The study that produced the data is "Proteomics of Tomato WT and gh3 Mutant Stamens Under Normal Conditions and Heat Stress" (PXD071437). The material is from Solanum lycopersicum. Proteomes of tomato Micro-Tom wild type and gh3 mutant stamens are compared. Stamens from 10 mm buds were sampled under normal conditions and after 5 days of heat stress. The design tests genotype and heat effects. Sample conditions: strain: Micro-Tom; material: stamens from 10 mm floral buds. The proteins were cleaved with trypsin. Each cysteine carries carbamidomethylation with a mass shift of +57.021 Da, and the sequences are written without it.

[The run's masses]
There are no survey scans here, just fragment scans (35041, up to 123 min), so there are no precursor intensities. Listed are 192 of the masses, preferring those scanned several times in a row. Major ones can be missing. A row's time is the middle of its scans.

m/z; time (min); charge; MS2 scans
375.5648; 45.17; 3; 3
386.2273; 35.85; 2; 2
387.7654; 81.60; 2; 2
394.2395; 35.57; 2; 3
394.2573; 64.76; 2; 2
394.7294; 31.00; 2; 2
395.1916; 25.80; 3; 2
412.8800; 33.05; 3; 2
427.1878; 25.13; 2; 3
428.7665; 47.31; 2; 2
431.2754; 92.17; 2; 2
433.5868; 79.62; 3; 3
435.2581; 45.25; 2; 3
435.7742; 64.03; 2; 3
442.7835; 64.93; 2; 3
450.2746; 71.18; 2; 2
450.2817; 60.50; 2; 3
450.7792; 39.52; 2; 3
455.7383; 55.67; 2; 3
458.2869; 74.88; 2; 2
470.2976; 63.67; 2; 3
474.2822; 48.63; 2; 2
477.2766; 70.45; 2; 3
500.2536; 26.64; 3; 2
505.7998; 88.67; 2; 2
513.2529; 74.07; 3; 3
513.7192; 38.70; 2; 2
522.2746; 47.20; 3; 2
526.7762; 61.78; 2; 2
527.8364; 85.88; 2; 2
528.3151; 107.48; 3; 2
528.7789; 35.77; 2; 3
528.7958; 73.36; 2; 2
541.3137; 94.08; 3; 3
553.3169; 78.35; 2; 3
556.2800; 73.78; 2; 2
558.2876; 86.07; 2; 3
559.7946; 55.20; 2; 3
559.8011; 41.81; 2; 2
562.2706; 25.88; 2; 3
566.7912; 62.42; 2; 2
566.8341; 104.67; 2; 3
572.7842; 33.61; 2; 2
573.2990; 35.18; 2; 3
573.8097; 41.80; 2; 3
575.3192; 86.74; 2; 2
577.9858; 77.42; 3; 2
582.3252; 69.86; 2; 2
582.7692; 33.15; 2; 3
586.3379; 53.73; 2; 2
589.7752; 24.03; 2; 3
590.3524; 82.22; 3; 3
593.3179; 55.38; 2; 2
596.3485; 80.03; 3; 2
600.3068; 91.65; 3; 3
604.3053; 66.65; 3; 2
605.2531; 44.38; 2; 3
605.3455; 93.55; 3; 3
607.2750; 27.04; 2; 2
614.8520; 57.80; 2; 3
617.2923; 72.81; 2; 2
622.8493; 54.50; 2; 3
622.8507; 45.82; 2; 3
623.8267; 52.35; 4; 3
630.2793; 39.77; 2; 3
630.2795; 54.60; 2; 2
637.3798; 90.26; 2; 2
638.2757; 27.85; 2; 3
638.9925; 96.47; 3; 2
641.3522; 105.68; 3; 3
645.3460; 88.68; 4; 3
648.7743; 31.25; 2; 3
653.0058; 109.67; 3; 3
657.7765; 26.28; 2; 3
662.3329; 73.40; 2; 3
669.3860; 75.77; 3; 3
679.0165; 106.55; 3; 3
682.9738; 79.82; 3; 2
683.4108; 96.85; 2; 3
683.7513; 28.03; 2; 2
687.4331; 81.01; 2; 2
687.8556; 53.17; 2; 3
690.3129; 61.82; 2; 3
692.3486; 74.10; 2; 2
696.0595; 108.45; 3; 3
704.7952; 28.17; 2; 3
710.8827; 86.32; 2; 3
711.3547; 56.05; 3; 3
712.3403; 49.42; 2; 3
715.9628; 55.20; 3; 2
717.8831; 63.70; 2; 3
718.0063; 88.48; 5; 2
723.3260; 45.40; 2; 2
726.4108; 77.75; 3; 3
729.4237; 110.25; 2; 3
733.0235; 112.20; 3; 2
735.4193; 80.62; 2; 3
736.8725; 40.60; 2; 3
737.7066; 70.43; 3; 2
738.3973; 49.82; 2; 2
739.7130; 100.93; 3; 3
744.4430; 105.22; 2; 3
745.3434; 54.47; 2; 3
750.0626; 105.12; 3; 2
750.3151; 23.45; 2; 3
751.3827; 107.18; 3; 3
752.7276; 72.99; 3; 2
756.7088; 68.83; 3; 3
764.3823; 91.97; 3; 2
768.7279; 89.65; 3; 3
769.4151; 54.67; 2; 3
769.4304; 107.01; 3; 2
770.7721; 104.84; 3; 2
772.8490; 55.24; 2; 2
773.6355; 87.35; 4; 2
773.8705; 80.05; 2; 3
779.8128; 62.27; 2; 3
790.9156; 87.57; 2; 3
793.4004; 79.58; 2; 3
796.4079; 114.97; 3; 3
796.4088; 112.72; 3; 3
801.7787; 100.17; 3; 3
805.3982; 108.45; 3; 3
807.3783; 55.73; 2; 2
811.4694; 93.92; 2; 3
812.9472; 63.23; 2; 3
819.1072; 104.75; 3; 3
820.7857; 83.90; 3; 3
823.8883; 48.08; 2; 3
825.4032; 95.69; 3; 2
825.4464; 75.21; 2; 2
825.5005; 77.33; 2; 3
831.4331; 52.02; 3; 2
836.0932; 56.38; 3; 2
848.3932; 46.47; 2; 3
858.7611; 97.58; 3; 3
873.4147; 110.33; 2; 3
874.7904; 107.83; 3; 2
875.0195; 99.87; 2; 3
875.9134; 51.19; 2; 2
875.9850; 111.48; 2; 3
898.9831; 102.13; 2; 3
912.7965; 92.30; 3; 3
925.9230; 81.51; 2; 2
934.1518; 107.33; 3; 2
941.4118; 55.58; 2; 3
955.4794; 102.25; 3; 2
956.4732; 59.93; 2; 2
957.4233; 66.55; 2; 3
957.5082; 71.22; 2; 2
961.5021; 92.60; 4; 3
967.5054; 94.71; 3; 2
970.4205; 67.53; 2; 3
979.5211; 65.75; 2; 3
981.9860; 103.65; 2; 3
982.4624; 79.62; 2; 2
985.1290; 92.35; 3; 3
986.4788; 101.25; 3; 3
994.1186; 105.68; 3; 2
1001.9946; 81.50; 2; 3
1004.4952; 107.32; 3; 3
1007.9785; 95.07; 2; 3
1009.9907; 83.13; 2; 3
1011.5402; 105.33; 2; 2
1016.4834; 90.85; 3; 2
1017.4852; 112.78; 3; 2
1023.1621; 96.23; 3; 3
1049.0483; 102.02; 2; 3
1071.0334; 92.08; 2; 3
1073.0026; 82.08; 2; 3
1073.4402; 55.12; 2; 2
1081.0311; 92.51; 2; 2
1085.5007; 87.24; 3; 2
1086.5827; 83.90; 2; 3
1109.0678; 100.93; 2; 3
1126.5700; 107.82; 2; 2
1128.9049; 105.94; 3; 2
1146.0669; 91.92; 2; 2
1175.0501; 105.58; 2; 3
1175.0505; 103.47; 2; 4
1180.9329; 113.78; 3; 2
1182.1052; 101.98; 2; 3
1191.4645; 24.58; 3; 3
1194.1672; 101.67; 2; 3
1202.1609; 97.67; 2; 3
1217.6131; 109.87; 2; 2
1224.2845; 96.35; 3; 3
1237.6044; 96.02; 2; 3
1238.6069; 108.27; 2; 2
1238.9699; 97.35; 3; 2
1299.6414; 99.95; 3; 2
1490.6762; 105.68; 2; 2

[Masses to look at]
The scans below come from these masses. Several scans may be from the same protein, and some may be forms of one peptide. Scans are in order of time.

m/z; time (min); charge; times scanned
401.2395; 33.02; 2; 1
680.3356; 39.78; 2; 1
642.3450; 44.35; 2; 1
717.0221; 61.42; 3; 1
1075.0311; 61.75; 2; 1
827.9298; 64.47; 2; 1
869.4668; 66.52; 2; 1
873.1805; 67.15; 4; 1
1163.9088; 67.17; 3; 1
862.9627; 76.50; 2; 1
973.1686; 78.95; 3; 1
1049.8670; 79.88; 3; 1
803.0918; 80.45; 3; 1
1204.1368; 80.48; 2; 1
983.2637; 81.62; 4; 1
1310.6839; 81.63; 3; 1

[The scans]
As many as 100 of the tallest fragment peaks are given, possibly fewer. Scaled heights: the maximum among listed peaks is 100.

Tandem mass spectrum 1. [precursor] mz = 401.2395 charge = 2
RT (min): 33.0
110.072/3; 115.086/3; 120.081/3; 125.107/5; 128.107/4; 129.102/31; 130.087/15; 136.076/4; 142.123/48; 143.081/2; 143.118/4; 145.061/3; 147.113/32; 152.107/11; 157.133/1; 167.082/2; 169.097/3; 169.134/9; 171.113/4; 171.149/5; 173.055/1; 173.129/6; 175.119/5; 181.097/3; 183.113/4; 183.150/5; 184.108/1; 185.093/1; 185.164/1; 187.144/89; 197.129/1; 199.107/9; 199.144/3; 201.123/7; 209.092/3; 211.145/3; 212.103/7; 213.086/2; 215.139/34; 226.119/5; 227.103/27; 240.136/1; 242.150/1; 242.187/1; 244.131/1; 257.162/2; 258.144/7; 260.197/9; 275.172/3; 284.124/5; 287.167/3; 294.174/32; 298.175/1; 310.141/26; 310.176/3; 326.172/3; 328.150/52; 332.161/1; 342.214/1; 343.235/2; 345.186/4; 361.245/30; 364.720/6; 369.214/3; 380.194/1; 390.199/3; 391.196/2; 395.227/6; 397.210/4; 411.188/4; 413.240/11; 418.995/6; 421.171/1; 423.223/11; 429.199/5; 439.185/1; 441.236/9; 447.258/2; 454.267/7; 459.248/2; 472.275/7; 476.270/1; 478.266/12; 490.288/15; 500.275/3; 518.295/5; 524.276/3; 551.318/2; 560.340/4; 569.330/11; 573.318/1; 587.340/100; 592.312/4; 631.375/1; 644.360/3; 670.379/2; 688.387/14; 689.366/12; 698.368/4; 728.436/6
Peptide candidates:
- ITPETIK (prob. 99%)
Source protein: Uncharacterized protein (LOC101250018, A0A3Q7HGQ3)
Marked peaks: 147.113: y1 +K; 260.197: y2 +I; 361.245: y3 +T; 490.288: y4 +E; 587.340: y5 +P; 294.174: y5²⁺; 688.387: y6 +T; 215.139: b2 +IT; 441.236: b4 +PE; 129.102: y1-H2O; 130.087: y1-NH3; 242.187: y2-H2O; 343.235: y3-H2O; 472.275: y4-H2O; 569.330: y5-H2O; 670.379: y6-H2O; 197.129: b2-H2O; 423.223: b4-H2O; 524.276: b5-H2O; 187.144: a2; 413.240: a4; 171.113: TP-CO internal; 181.097: TP-H2O internal; 199.107: TP internal; 209.092: PE-H2O internal; 227.103: PE internal; 310.141: TPE-H2O internal; 328.150: TPE internal; 429.199: TPET internal

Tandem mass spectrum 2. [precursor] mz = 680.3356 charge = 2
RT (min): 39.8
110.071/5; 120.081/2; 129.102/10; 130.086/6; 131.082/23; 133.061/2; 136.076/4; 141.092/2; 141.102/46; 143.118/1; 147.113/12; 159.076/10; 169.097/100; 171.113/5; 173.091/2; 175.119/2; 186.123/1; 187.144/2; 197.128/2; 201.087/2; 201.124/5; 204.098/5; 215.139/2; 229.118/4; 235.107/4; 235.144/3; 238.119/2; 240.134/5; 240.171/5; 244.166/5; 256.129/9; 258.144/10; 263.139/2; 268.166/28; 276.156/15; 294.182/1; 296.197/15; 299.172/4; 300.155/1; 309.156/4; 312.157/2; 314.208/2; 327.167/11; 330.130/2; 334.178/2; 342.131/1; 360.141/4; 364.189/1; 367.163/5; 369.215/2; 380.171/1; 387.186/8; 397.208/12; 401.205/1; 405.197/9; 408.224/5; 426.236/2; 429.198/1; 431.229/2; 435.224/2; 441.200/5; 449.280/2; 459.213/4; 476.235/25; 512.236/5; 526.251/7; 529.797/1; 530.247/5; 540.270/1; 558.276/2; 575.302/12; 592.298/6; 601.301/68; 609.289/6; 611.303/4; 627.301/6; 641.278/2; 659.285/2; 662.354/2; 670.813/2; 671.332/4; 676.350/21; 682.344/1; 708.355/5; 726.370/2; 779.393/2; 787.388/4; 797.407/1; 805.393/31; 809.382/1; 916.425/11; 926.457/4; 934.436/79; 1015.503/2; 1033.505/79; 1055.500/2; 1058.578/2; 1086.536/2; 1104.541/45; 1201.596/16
Peptide candidates:
- SAPAVEETVAEEK (prob. 99%)
Source protein: Uncharacterized protein (LOC101250018, A0A3Q7HGQ3)
Marked peaks: 147.113: y1 +K; 276.156: y2 +E; 405.197: y3 +E; 476.235: y4 +A; 575.302: y5 +V; 676.350: y6 +T; 805.393: y7 +E; 934.436: y8 +E; 1033.505: y9 +V; 1104.541: y10 +A; 1201.596: y11 +P; 601.301: y11²⁺; 159.076: b2 +SA; 256.129: b3 +P; 327.167: b4 +A; 426.236: b5 +V; 129.102: y1-H2O; 130.086: y1-NH3; 258.144: y2-H2O; 387.186: y3-H2O; 459.213: y4-NH3; 558.276: y5-NH3; 787.388: y7-H2O; 916.425: y8-H2O; 1015.503: y9-H2O; 1086.536: y10-H2O; 592.298: y11-H2O²⁺; 238.119: b3-H2O; 309.156: b4-H2O; 408.224: b5-H2O; 131.082: a2; 299.172: a4; 671.332: precursor-H2O²⁺; 141.102: AP-CO internal; 143.118: AV-CO internal; 169.097: AP internal; 171.113: AV internal; 173.091: AE-CO internal; 201.087: AE internal; 201.124: TV internal; 229.118: VE internal; 240.134: APA internal; 268.166: PAV internal; 300.155: AVE internal; 330.130: AEE internal; 342.131: EET-H2O internal; 360.141: EET internal; 397.208: PAVE internal; 401.205: ETVA internal; 429.198: AVEE internal; 526.251: PAVEE internal; 627.301: PAVEET internal

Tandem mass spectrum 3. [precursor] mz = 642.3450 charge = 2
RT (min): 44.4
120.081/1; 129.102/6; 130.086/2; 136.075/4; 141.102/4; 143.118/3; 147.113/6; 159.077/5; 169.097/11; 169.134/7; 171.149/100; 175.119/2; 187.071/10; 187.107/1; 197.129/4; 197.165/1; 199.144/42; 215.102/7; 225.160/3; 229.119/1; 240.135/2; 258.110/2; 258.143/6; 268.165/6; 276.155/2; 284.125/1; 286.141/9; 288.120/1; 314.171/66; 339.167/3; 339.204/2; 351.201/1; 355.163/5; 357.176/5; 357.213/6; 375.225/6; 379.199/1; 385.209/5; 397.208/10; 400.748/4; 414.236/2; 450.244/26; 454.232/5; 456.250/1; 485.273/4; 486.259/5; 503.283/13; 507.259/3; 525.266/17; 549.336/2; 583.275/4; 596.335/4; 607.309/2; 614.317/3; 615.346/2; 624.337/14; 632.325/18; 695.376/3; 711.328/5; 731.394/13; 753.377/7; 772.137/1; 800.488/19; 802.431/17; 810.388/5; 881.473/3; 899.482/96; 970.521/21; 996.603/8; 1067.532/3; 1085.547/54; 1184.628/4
Peptide candidates:
- VVDAPAVEQVEK (prob. 99%)
Source protein: Uncharacterized protein (LOC101250018, A0A3Q7HGQ3)
Marked peaks: 147.113: y1 +K; 276.155: y2 +E; 375.225: y3 +V; 503.283: y4 +Q; 632.325: y5 +E; 731.394: y6 +V; 802.431: y7 +A; 899.482: y8 +P; 450.244: y8²⁺; 970.521: y9 +A; 1085.547: y10 +D; 199.144: b2 +VV; 314.171: b3 +D; 385.209: b4 +A; 129.102: y1-H2O; 130.086: y1-NH3; 258.143: y2-H2O; 357.213: y3-H2O; 485.273: y4-H2O; 486.259: y4-NH3; 614.317: y5-H2O; 881.473: y8-H2O; 1067.532: y10-H2O; 171.149: a2; 141.102: AP-CO internal; 159.077: DA-CO internal; 169.097: AP internal; 187.071: DA internal; 187.107: VD-CO internal; 215.102: VD internal; 229.119: VE internal; 240.135: APA internal; 258.110: EQ internal; 268.165: PAV internal; 284.125: DAP internal; 286.141: VDA internal; 339.167: VEQ-H2O internal; 339.204: APAV internal; 355.163: DAPA internal; 357.176: VEQ internal; 397.208: PAVE internal; 525.266: PAVEQ internal; 624.337: PAVEQV internal

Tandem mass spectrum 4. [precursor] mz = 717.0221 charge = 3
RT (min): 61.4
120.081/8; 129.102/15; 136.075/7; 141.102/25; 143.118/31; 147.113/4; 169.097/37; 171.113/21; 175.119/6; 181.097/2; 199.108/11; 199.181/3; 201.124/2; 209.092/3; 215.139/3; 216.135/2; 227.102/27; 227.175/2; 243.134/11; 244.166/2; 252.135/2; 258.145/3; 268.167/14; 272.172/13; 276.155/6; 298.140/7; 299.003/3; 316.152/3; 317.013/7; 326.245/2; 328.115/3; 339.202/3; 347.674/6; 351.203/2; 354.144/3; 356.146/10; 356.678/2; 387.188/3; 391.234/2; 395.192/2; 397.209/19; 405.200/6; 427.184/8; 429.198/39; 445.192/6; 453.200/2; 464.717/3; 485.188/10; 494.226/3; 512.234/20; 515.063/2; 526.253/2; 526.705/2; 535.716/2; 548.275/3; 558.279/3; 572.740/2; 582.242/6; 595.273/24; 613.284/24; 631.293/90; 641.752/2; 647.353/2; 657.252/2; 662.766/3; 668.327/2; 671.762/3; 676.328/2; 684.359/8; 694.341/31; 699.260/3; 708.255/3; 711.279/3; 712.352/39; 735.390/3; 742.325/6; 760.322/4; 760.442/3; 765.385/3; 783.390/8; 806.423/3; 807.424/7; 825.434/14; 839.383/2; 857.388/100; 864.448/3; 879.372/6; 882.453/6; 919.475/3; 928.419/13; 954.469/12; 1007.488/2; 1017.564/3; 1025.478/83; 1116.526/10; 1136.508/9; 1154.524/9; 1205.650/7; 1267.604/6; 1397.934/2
Peptide candidates:
- AVPAVEDTVIEPAPEPEEEK (prob. 99%)
Source protein: Uncharacterized protein (LOC101250018, A0A3Q7HGQ3)
Marked peaks: 147.113: y1 +K; 276.155: y2 +E; 405.200: y3 +E; 631.293: y5 +PE; 316.152: y5²⁺; 857.388: y7 +PE; 429.198: y7²⁺; 928.419: y8 +A; 464.717: y8²⁺; 1025.478: y9 +P; 1154.524: y10 +E; 1267.604: y11 +I; 171.113: b2 +AV; 268.167: b3 +P; 339.202: b4 +A; 783.390: b8; 882.453: b9 +V; 129.102: y1-H2O; 258.145: y2-H2O; 387.188: y3-H2O; 613.284: y5-H2O; 742.325: y6-H2O; 839.383: y7-H2O; 1136.508: y10-H2O; 765.385: b8-H2O; 864.448: b9-H2O; 143.118: a2; 141.102: PA-CO internal; 169.097: PA internal; 199.108: EP-CO internal; 201.124: TV internal; 209.092: EP-H2O internal; 215.139: IE-CO internal; 227.102: EP internal; 243.134: IE internal; 298.140: EPA internal; 356.146: EPE internal; 395.192: EPAP internal; 397.209: PAVE internal; 445.192: VEDT internal; 453.200: PEPE internal; 485.188: EPEE internal; 512.234: PAVED internal; 582.242: PEPEE internal; 711.279: PEPEEE internal

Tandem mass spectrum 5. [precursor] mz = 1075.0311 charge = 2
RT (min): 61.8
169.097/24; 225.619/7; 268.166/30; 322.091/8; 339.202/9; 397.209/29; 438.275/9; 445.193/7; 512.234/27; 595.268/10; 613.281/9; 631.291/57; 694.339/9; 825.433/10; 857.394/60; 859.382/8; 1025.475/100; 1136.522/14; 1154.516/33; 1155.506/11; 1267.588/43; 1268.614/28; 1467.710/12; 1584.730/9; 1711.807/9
Same neutral mass as scan 4, at another charge and at about the same time. The peaks in common include that scan's b3, b4, y5, y7, y9, y10 and y11.
Peptide candidates:
- AVPAVEDTVIEPAPEPEEEK (prob. 90%)
Source protein: Uncharacterized protein (LOC101250018, A0A3Q7HGQ3)
Marked peaks: 631.291: y5; 857.394: y7 +PE; 1025.475: y9 +PA; 1154.516: y10 +E; 1267.588: y11 +I; 1467.710: y13 +TV; 1711.807: y15 +ED; 268.166: b3 +AVP; 339.202: b4 +A; 438.275: b5 +V; 613.281: y5-H2O; 1136.522: y10-H2O; 169.097: PA internal; 397.209: PAVE internal; 445.193: VEDT internal; 512.234: PAVED internal

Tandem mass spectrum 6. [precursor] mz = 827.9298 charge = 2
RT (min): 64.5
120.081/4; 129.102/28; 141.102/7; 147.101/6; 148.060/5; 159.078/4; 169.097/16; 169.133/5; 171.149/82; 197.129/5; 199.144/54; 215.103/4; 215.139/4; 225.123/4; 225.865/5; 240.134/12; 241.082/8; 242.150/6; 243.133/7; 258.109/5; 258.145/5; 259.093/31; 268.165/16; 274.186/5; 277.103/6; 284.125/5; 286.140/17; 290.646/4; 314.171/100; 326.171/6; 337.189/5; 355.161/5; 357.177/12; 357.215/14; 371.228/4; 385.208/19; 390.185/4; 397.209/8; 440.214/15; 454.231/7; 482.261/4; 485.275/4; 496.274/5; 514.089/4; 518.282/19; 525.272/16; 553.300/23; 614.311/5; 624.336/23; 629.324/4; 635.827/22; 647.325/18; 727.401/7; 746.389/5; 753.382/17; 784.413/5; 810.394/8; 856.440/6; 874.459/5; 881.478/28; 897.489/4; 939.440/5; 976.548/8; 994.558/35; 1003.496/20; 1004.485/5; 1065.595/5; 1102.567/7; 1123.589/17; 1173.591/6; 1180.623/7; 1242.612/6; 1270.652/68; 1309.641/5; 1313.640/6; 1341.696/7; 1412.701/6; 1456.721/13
Against scan 3, this peptide measures about 371.17 Da heavier. The peaks in common include scan 3's b2, b3 and b4. Moved by the same mass: that scan's y1 to 518.282 (y4 here), y2 to 647.325 (y5 here), y3 to 746.389 (y6 here), y4 to 874.459 (y7 here), y5 to 1003.496 (y8 here).
Peptide candidates:
- VVDAPAVEQVEKIEE (prob. 99%)
Source protein: Uncharacterized protein (LOC101250018, A0A3Q7HGQ3)
Marked peaks: 148.060: y1 +E; 277.103: y2 +E; 390.185: y3 +I; 518.282: y4 +K; 647.325: y5 +E; 746.389: y6 +V; 874.459: y7 +Q; 1003.496: y8 +E; 1102.567: y9 +V; 1173.591: y10 +A; 1270.652: y11 +P; 635.827: y11²⁺; 1341.696: y12 +A; 1456.721: y13 +D; 199.144: b2 +VV; 314.171: b3 +D; 385.208: b4 +A; 482.261: b5 +P; 553.300: b6 +A; 259.093: y2-H2O; 856.440: y7-H2O; 624.336: b12-H2O²⁺; 171.149: a2; 357.215: a4; 141.102: AP-CO internal; 169.097: AP internal; 215.103: VD internal; 215.139: IE-CO internal; 225.123: IE-H2O internal; 240.134: APA internal; 243.133: IE internal; 258.109: EQ internal; 258.145: EK internal; 268.165: PAV internal; 284.125: DAP internal; 286.140: VDA internal; 355.161: DAPA internal; 357.177: VEQ internal; 371.228: EKI internal; 397.209: PAVE internal; 485.275: QVEK internal

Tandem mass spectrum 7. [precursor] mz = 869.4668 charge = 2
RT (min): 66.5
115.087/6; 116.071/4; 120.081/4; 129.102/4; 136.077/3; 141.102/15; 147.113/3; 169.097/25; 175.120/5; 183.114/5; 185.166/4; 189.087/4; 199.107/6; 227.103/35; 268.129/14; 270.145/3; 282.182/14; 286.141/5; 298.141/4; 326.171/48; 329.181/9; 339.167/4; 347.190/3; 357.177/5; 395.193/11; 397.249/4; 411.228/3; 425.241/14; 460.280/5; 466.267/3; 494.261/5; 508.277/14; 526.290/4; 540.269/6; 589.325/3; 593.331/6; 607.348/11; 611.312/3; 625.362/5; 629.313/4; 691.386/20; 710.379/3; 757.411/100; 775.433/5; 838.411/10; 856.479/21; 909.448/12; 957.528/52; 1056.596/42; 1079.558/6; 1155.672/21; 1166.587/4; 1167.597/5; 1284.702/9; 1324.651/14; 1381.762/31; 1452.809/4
Peptide candidates:
- STPAPEVVTVPAEIEAK (prob. 99%)
Source protein: Uncharacterized protein (LOC101250018, A0A3Q7HGQ3)
Marked peaks: 147.113: y1 +K; 347.190: y3 +EA; 460.280: y4 +I; 589.325: y5 +E; 757.411: y7 +PA; 856.479: y8 +V; 957.528: y9 +T; 1056.596: y10 +V; 1155.672: y11 +V; 1284.702: y12 +E; 1381.762: y13 +P; 691.386: y13²⁺; 1452.809: y14 +A; 775.433: y15²⁺ +P; 189.087: b2 +ST; 286.141: b3 +P; 357.177: b4 +A; 129.102: y1-H2O; 329.181: y3-H2O; 268.129: b3-H2O; 339.167: b4-H2O; 141.102: PA-CO internal; 169.097: PA internal; 199.107: TP internal; 227.103: PE internal; 270.145: TPA internal; 298.141: APE internal; 326.171: PEV internal; 395.193: PAPE internal; 397.249: VTVP internal; 411.228: PAEI internal; 425.241: PEVV internal; 494.261: PAPEV internal; 526.290: PEVVT internal; 540.269: PAEIE internal; 593.331: PAPEVV internal; 625.362: PEVVTV internal

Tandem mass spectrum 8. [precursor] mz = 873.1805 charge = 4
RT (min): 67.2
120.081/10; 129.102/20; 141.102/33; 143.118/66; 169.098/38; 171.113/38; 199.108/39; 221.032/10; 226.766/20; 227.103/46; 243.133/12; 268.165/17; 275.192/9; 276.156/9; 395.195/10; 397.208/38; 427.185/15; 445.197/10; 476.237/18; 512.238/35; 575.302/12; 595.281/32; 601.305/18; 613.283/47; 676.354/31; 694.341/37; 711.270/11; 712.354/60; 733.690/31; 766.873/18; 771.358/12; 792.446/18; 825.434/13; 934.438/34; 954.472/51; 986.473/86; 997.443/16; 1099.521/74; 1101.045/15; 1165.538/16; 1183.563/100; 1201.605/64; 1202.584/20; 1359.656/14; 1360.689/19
Compared with scan 4, the neutral mass is about 1340.65 Da heavier. Shared peaks include scan 4's b2, b3 and y2. Shifted by that mass, divided by the ion's charge: that scan's y5²⁺ to 986.473 (y18²⁺ here), y7²⁺ to 1099.521 (y20²⁺ here).
Peptide candidates:
- AVPAVEDTVIEPAPEPEEEKSAPAVEETVAEEK (prob. 90%)
Source protein: Uncharacterized protein (LOC101250018, A0A3Q7HGQ3)
Marked peaks: 276.156: y2 +EK; 476.237: y4 +AE; 575.302: y5 +V; 676.354: y6 +T; 934.438: y8 +EE; 1201.605: y11 +PAV; 601.305: y11²⁺; 1359.656: y13 +SA; 986.473: y18²⁺; 1099.521: y20²⁺ +PE; 1183.563: y22²⁺ +PA; 171.113: b2 +AV; 268.165: b3 +P; 129.102: y1-H2O; 1101.045: b21-NH3²⁺; 143.118: a2; 141.102: PA-CO internal; 169.098: PA internal; 199.108: EP-CO internal; 227.103: EP internal; 243.133: IE internal; 395.195: EPAP internal; 397.208: PAVE internal; 445.197: VEDT internal; 512.238: PAVED internal; 613.283: PEEEK internal

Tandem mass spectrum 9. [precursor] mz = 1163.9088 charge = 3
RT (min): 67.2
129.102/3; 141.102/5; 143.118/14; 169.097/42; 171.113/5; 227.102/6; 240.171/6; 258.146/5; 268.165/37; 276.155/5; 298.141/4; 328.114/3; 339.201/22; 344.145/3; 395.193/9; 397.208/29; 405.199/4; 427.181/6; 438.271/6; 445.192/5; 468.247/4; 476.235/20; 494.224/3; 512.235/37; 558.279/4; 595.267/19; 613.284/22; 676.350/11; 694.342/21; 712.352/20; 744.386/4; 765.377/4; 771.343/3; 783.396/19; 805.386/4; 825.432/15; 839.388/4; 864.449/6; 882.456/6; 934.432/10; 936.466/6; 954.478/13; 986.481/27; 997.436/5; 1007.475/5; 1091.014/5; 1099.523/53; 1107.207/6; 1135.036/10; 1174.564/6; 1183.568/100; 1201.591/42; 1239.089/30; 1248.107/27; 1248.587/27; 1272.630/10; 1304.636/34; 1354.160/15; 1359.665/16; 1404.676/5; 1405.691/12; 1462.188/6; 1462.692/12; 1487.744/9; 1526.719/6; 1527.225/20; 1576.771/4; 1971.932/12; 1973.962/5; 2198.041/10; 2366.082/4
The same neutral mass as scan 8, in a different charge state and at about the same time. Recurring here: scan 8's y4, y6, y8, y11, y13, y18²⁺, y20²⁺ and y22²⁺.
Peptide candidates:
- AVPAVEDTVIEPAPEPEEEKSAPAVEETVAEEK (prob. 99%)
Source protein: Uncharacterized protein (LOC101250018, A0A3Q7HGQ3)
Marked peaks: 276.155: y2 +EK; 405.199: y3 +E; 476.235: y4 +A; 676.350: y6 +TV; 805.386: y7 +E; 934.432: y8 +E; 1201.591: y11 +PAV; 1272.630: y12 +A; 1359.665: y13 +S; 1487.744: y14 +K; 744.386: y14²⁺; 1971.932: y18; 986.481: y18²⁺; 2198.041: y20 +PE; 1099.523: y20²⁺; 1135.036: y21²⁺ +A; 2366.082: y22 +P; 1183.568: y22²⁺; 1248.107: y23²⁺ +E; 1304.636: y24²⁺ +I; 1354.160: y25²⁺ +V; 1404.676: y26²⁺ +T; 1462.188: y27²⁺ +D; 1526.719: y28²⁺ +E; 1107.207: y31³⁺ +PAV; 171.113: b2 +AV; 268.165: b3 +P; 339.201: b4 +A; 438.271: b5 +V; 783.396: b8 +EDT; 882.456: b9 +V; 129.102: y1-H2O; 258.146: y2-H2O; 558.279: y5-NH3; 1091.014: y20-NH3²⁺; 1174.564: y22-H2O²⁺; 1239.089: y23-H2O²⁺; 765.377: b8-H2O; 864.449: b9-H2O; 143.118: a2; 240.171: a3; 141.102: PA-CO internal; 169.097: PA internal; 227.102: EP internal; 298.141: EPA internal; 344.145: VED internal; 395.193: EPAP internal; 397.208: PAVE internal; 445.192: VEDT internal; 512.235: PAVED internal; 613.284: PEEEK internal; 1462.692: y27²⁺ M+1; 1527.225: y28²⁺ M+1

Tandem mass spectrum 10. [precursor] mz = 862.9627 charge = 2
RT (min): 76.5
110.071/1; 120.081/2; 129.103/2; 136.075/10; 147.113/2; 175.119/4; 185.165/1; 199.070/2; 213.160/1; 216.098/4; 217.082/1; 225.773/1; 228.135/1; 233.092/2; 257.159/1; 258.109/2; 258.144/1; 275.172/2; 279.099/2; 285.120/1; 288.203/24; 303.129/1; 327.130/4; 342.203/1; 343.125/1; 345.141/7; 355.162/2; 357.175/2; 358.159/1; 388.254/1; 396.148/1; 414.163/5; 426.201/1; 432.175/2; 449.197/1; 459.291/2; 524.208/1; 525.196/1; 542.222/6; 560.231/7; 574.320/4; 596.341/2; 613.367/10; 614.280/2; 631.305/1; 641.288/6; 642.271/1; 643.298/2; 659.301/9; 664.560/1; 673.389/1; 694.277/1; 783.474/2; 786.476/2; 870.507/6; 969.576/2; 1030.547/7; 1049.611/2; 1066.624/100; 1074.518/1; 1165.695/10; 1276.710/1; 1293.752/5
Peptide candidates: none found
Part of the spectrum fits: YDDSNVDELVDAIQK, charge 2, m/z 862.40; its peaks: 147.113: y1; 275.172: y2; 279.099: b2; 388.254: y3; 459.291: y4; 574.320: y5; 673.389: y6; 786.476: y7; 1030.547: y9

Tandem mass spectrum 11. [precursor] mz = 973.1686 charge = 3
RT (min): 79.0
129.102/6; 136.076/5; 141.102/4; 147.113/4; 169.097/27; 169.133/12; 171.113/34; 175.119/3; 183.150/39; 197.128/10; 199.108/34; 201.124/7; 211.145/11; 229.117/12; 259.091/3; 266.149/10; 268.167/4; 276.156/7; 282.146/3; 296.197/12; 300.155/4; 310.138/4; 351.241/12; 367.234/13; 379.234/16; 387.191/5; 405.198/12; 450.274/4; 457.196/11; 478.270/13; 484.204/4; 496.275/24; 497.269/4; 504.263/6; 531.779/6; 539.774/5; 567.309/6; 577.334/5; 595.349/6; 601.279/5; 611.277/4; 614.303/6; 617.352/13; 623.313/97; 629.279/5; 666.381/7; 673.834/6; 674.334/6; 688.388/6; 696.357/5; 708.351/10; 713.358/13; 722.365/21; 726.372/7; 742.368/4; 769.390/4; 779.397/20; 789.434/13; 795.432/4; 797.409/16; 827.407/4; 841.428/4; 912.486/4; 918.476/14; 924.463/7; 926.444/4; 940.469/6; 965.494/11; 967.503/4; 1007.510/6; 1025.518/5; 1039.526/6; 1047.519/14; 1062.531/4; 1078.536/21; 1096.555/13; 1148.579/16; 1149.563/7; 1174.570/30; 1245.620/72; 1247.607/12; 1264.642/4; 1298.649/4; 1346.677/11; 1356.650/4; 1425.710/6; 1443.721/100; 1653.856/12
Peptide candidates:
- EVAPVVAEETAPAPIPTPTEETALVEEK (prob. 99%)
Source protein: Uncharacterized protein (LOC101250018, A0A3Q7HGQ3)
Marked peaks: 147.113: y1 +K; 276.156: y2 +E; 405.198: y3 +E; 504.263: y4 +V; 617.352: y5 +L; 688.388: y6 +A; 789.434: y7 +T; 918.476: y8 +E; 1047.519: y9 +E; 1148.579: y10 +T; 1245.620: y11 +P; 623.313: y11²⁺; 1346.677: y12 +T; 673.834: y12²⁺; 1443.721: y13 +P; 722.365: y13²⁺; 1653.856: y15 +PI; 229.117: b2 +EV; 300.155: b3 +A; 496.275: b5 +PV; 595.349: b6 +V; 666.381: b7 +A; 795.432: b8 +E; 924.463: b9 +E; 1025.518: b10 +T; 1096.555: b11 +A; 1264.642: b13 +PA; 129.102: y1-H2O; 387.191: y3-H2O; 614.303: y11-H2O²⁺; 1425.710: y13-H2O; 713.358: y13-H2O²⁺; 282.146: b3-H2O; 478.270: b5-H2O; 577.334: b6-H2O; 1007.510: b10-H2O; 1078.536: b11-H2O; 201.124: a2; 967.503: precursor-NH3³⁺; 141.102: AP-CO internal; 169.097: AP internal; 169.133: PV-CO internal; 171.113: VA internal; 183.150: PI-CO internal; 197.128: PV internal; 199.108: PT internal; 211.145: PI internal; 259.091: EE internal; 266.149: PAP internal; 268.167: VAP internal; 296.197: PVV internal; 367.234: VAPV internal; 379.234: PAPI internal; 457.196: PTEE internal; 629.279: PTEETA internal; 674.334: y12²⁺ M+1

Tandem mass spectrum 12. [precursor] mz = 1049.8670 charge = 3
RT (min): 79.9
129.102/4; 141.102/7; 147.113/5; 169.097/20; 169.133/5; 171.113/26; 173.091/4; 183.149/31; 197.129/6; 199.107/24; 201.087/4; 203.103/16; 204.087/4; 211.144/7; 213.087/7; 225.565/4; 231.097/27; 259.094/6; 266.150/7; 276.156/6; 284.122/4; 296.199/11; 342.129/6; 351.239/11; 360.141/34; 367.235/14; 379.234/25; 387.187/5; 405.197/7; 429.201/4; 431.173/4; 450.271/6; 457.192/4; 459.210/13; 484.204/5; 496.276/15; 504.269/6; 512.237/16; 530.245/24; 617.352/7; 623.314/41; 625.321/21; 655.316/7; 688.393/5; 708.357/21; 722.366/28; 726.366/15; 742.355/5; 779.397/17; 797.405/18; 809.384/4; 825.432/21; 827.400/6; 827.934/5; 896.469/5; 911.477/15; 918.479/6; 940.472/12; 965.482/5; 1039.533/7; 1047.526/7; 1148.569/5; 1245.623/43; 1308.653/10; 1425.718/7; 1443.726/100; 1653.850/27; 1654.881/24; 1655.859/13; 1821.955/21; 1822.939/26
Against scan 11, this peptide measures about 230.10 Da heavier. Shared peaks include that scan's y8, y9, y10, y11, y11²⁺, y13, y13²⁺ and y15. Shifted by that mass: that scan's b2 to 459.210 (b4 here), b3 to 530.245 (b5 here), b5 to 726.366 (b7 here), b6 to 825.432 (b8 here), b7 to 896.469 (b9 here).
Peptide candidates:
- TEEVAPVVAEETAPAPIPTPTEETALVEEK (prob. 99%)
Source protein: Uncharacterized protein (LOC101250018, A0A3Q7HGQ3)
Marked peaks: 147.113: y1 +K; 276.156: y2 +E; 405.197: y3 +E; 203.103: y3²⁺; 504.269: y4 +V; 617.352: y5 +L; 688.393: y6 +A; 918.479: y8 +ET; 1047.526: y9 +E; 1148.569: y10 +T; 1245.623: y11 +P; 623.314: y11²⁺; 1443.726: y13 +PT; 722.366: y13²⁺; 1653.850: y15 +PI; 1821.955: y17 +PA; 911.477: y17²⁺; 231.097: b2 +TE; 360.141: b3 +E; 459.210: b4 +V; 530.245: b5 +A; 726.366: b7 +PV; 825.432: b8 +V; 896.469: b9 +A; 129.102: y1-H2O; 387.187: y3-H2O; 1425.718: y13-H2O; 213.087: b2-H2O; 342.129: b3-H2O; 512.237: b5-H2O; 708.357: b7-H2O; 141.102: AP-CO internal; 169.097: AP internal; 169.133: PV-CO internal; 171.113: VA internal; 173.091: TA internal; 183.149: PI-CO internal; 197.129: PV internal; 199.107: PT internal; 201.087: AE internal; 211.144: PI internal; 259.094: EE internal; 266.150: PAP internal; 296.199: PVV internal; 367.235: VAPV internal; 379.234: PAPI internal; 429.201: EEVA internal; 457.192: PTEE internal; 496.276: PVVAE internal; 625.321: PVVAEE internal

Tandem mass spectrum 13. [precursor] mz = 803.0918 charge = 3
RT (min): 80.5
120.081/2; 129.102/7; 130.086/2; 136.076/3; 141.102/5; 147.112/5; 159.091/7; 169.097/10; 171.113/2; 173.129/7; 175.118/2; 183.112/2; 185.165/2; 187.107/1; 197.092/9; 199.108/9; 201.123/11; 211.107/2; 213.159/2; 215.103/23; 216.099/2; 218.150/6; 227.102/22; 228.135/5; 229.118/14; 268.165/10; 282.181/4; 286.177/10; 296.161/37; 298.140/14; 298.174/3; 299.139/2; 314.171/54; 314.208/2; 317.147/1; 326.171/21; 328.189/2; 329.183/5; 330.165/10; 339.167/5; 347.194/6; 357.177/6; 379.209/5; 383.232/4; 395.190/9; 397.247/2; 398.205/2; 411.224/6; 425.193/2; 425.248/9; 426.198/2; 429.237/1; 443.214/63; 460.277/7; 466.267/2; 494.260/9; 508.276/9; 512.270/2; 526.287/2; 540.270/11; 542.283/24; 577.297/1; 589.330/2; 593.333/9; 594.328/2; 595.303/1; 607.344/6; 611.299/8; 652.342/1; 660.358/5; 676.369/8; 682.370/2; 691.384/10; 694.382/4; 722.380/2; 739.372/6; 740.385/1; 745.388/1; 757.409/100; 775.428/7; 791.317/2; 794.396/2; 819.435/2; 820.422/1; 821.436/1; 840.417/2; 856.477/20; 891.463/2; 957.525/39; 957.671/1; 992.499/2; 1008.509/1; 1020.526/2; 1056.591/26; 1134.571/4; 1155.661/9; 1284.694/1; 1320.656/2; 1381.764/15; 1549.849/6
Relative to scan 7, this peptide measures about 669.33 Da heavier. Shared peaks include scan 7's y8, y9, y10, y11, y12, y13, y13²⁺ and y15²⁺.
Peptide candidates:
- (ac)-ATVEVQSTPAPEVVTVPAEIEAK (prob. 99%)
Source protein: Uncharacterized protein (LOC101250018, A0A3Q7HGQ3)
Marked peaks: 147.112: y1 +K; 218.150: y2 +A; 347.194: y3 +E; 460.277: y4 +I; 660.358: y6 +AE; 757.409: y7 +P; 379.209: y7²⁺; 856.477: y8 +V; 957.525: y9 +T; 1056.591: y10 +V; 1155.661: y11 +V; 1284.694: y12 +E; 1381.764: y13 +P; 691.384: y13²⁺; 1549.849: y15 +PA; 775.428: y15²⁺; 215.103: b2 +(ac)-AT; 314.171: b3 +V; 443.214: b4 +E; 542.283: b5 +V; 129.102: y1-H2O; 130.086: y1-NH3; 201.123: y2-NH3; 329.183: y3-H2O; 330.165: y3-NH3; 740.385: y7-NH3; 682.370: y13-H2O²⁺; 197.092: b2-H2O; 296.161: b3-H2O; 840.417: b8-H2O; 1008.509: b10-H2O; 187.107: a2; 286.177: a3; 141.102: PA-CO internal; 169.097: PA internal; 171.113: TP-CO internal; 199.108: TP internal; 211.107: VE-H2O internal; 216.099: QS internal; 227.102: PE internal; 228.135: VQ internal; 229.118: VE internal; 268.165: VPA internal; 298.140: APE internal; 298.174: TVP internal; 317.147: QST internal; 326.171: PEV internal; 328.189: VEV internal; 339.167: EVQ-H2O internal; 357.177: EVQ internal; 395.190: PAPE internal; 397.247: VTVP internal; 411.224: PAEI internal; 429.237: TVEV internal; 494.260: PAPEV internal; 526.287: PEVVT internal; 540.270: PAEIE internal; 593.333: PAPEVV internal

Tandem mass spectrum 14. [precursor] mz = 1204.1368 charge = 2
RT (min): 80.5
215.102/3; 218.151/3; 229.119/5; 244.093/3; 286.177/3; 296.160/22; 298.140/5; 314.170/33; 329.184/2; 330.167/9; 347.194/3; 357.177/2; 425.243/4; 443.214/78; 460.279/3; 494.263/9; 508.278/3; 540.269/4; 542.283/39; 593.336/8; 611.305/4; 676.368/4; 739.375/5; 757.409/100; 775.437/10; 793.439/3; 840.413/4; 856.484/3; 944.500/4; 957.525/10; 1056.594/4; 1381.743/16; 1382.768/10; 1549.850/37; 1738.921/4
The same neutral mass as scan 13, in a different charge state and at about the same time. Recurring here: that scan's y3, y4, y7, y8, y9, y10, y15 and y15²⁺.
Peptide candidates:
- (ac)-ATVEVQSTPAPEVVTVPAEIEAK (prob. 99%)
Source protein: Uncharacterized protein (LOC101250018, A0A3Q7HGQ3)
Marked peaks: 218.151: y2 +AK; 347.194: y3 +E; 460.279: y4 +I; 757.409: y7 +PAE; 856.484: y8 +V; 957.525: y9 +T; 1056.594: y10 +V; 1549.850: y15; 775.437: y15²⁺; 215.102: b2 +(ac)-AT; 314.170: b3 +V; 443.214: b4 +E; 542.283: b5 +V; 329.184: y3-H2O; 330.167: y3-NH3; 296.160: b3-H2O; 840.413: b8-H2O; 286.177: a3; 229.119: VE internal; 298.140: APE internal; 357.177: EVQ internal; 425.243: PEVV internal; 494.263: PAPEV internal; 540.269: PAEIE internal; 611.305: PAEIEA internal

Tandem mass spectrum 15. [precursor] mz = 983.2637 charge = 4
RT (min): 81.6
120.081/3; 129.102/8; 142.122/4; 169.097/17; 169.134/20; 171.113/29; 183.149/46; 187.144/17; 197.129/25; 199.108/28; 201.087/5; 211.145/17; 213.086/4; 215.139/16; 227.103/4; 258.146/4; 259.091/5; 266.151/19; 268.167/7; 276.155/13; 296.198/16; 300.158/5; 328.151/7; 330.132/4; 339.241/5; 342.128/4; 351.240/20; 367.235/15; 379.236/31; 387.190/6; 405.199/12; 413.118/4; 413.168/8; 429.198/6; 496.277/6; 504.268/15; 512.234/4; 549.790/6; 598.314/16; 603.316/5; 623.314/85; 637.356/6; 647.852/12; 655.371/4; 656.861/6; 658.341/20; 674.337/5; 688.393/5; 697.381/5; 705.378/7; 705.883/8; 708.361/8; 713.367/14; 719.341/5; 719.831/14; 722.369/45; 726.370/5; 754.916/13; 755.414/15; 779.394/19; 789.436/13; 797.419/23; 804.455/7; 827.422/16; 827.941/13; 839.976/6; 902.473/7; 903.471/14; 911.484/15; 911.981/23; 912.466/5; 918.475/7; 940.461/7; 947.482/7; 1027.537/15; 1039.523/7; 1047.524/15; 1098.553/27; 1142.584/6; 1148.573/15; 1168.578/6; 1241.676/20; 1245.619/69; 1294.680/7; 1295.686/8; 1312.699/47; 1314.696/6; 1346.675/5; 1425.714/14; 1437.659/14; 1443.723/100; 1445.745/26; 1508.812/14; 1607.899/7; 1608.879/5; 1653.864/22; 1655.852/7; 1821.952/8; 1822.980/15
Compared with scan 12, the neutral mass is about 782.45 Da heavier. Recurring here: scan 12's y10, y11, y11²⁺, y13, y13²⁺, y15, y17 and y17²⁺. Moved by the same mass: scan 12's b3 to 1142.584 (b10 here), b4 to 1241.676 (b11 here), b5 to 1312.699 (b12 here), b7 to 1508.812 (b14 here), b8 to 1607.899 (b15 here).
Peptide candidates:
- ITPETIKTEEVAPVVAEETAPAPIPTPTEETALVEEK (prob. 99%)
Source protein: Uncharacterized protein (LOC101250018, A0A3Q7HGQ3)
Marked peaks: 276.155: y2 +EK; 405.199: y3 +E; 504.268: y4 +V; 688.393: y6 +AL; 789.436: y7 +T; 918.475: y8 +E; 1047.524: y9 +E; 1148.573: y10 +T; 1245.619: y11 +P; 623.314: y11²⁺; 1346.675: y12 +T; 1443.723: y13 +P; 722.369: y13²⁺; 1653.864: y15 +PI; 827.422: y15²⁺; 1821.952: y17 +PA; 911.484: y17²⁺; 215.139: b2 +IT; 655.371: b6; 1142.584: b10; 1241.676: b11 +V; 1312.699: b12 +A; 656.861: b12²⁺; 705.378: b13²⁺ +P; 1508.812: b14 +V; 754.916: b14²⁺; 1607.899: b15 +V; 804.455: b15²⁺; 839.976: b16²⁺ +A; 129.102: y1-H2O; 258.146: y2-H2O; 387.190: y3-H2O; 1425.714: y13-H2O; 713.367: y13-H2O²⁺; 902.473: y17-H2O²⁺; 197.129: b2-H2O; 637.356: b6-H2O; 1294.680: b12-H2O; 1295.686: b12-NH3; 647.852: b12-H2O²⁺; 187.144: a2; 169.097: AP internal; 171.113: VA internal; 183.149: PI-CO internal; 199.108: TP internal; 201.087: AE internal; 211.145: PI internal; 227.103: PE internal; 259.091: EE internal; 266.151: PAP internal; 268.167: VAP internal; 296.198: PVV internal; 300.158: EVA internal; 328.151: TPE internal; 330.132: AEE internal; 367.235: VAPV internal; 379.236: PAPI internal; 429.198: TPET internal; 496.277: PVVAE internal; 705.883: b13²⁺ M+1; 755.414: b14²⁺ M+1; 911.981: y17²⁺ M+1

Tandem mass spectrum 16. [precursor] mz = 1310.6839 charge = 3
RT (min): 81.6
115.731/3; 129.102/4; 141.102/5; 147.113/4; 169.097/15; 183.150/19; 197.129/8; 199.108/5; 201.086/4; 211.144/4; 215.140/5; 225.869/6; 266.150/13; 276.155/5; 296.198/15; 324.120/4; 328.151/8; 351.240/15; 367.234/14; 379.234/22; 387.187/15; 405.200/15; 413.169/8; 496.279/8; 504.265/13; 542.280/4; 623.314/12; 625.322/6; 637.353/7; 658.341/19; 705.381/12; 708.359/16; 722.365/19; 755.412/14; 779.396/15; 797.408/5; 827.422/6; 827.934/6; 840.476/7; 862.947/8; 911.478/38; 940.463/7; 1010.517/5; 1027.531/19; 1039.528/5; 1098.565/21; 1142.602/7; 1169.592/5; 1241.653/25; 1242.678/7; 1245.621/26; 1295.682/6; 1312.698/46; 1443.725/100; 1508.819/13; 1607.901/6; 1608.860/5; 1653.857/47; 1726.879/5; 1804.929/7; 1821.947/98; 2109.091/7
Same neutral mass as scan 15, at another charge and at about the same time. The peaks in common include scan 15's y11, y11²⁺, y13, y13²⁺, y15, y15²⁺, y17 and y17²⁺.
Peptide candidates:
- ITPETIKTEEVAPVVAEETAPAPIPTPTEETALVEEK (prob. 90%)
Source protein: Uncharacterized protein (LOC101250018, A0A3Q7HGQ3)
Marked peaks: 147.113: y1 +K; 276.155: y2 +E; 405.200: y3 +E; 504.265: y4 +V; 1245.621: y11; 623.314: y11²⁺; 1443.725: y13 +PT; 722.365: y13²⁺; 1653.857: y15 +PI; 827.422: y15²⁺; 862.947: y16²⁺ +A; 1821.947: y17 +P; 911.478: y17²⁺; 215.140: b2 +IT; 542.280: b5 +PET; 1142.602: b10; 1241.653: b11 +V; 1312.698: b12 +A; 705.381: b13²⁺ +P; 1508.819: b14 +V; 1607.901: b15 +V; 2109.091: b20; 129.102: y1-H2O; 387.187: y3-H2O; 1804.929: y17-NH3; 197.129: b2-H2O; 637.353: b6-H2O; 1295.682: b12-NH3; 1010.517: b19-H2O²⁺; 141.102: AP-CO internal; 169.097: AP internal; 183.150: PI-CO internal; 199.108: TP internal; 201.086: AE internal; 211.144: PI internal; 266.150: PAP internal; 296.198: PVV internal; 328.151: TPE internal; 367.234: VAPV internal; 379.234: PAPI internal; 496.279: PVVAE internal; 625.322: PVVAEE internal

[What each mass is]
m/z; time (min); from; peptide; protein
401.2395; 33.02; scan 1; ITPETIK; Uncharacterized protein (A0A3Q7HGQ3)
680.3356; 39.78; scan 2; SAPAVEETVAEEK; Uncharacterized protein (A0A3Q7HGQ3)
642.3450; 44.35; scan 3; VVDAPAVEQVEK; Uncharacterized protein (A0A3Q7HGQ3)
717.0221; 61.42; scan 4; AVPAVEDTVIEPAPEPEEEK; Uncharacterized protein (A0A3Q7HGQ3)
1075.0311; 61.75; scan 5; AVPAVEDTVIEPAPEPEEEK; Uncharacterized protein (A0A3Q7HGQ3)
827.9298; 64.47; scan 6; VVDAPAVEQVEKIEE; Uncharacterized protein (A0A3Q7HGQ3)
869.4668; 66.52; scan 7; STPAPEVVTVPAEIEAK; Uncharacterized protein (A0A3Q7HGQ3)
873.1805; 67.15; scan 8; AVPAVEDTVIEPAPEPEEEKSAPAVEETVAEEK; Uncharacterized protein (A0A3Q7HGQ3)
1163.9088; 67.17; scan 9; AVPAVEDTVIEPAPEPEEEKSAPAVEETVAEEK; Uncharacterized protein (A0A3Q7HGQ3)
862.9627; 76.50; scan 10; unknown; -
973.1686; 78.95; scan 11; EVAPVVAEETAPAPIPTPTEETALVEEK; Uncharacterized protein (A0A3Q7HGQ3)
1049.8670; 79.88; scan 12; TEEVAPVVAEETAPAPIPTPTEETALVEEK; Uncharacterized protein (A0A3Q7HGQ3)
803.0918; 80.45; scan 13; (ac)-ATVEVQSTPAPEVVTVPAEIEAK; Uncharacterized protein (A0A3Q7HGQ3)
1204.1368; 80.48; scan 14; (ac)-ATVEVQSTPAPEVVTVPAEIEAK; Uncharacterized protein (A0A3Q7HGQ3)
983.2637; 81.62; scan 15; ITPETIKTEEVAPVVAEETAPAPIPTPTEETALVEEK; Uncharacterized protein (A0A3Q7HGQ3)
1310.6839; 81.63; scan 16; ITPETIKTEEVAPVVAEETAPAPIPTPTEETALVEEK; Uncharacterized protein (A0A3Q7HGQ3)

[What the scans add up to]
- Scans 1, 2, 3, 4, 5, 6, 7, 8, 9, 11, 12, 13, 14, 15 and 16: 11 peptides of Uncharacterized protein (LOC101250018, A0A3Q7HGQ3). These scans cover residues 2-94 and 130-144 of its 144 residues.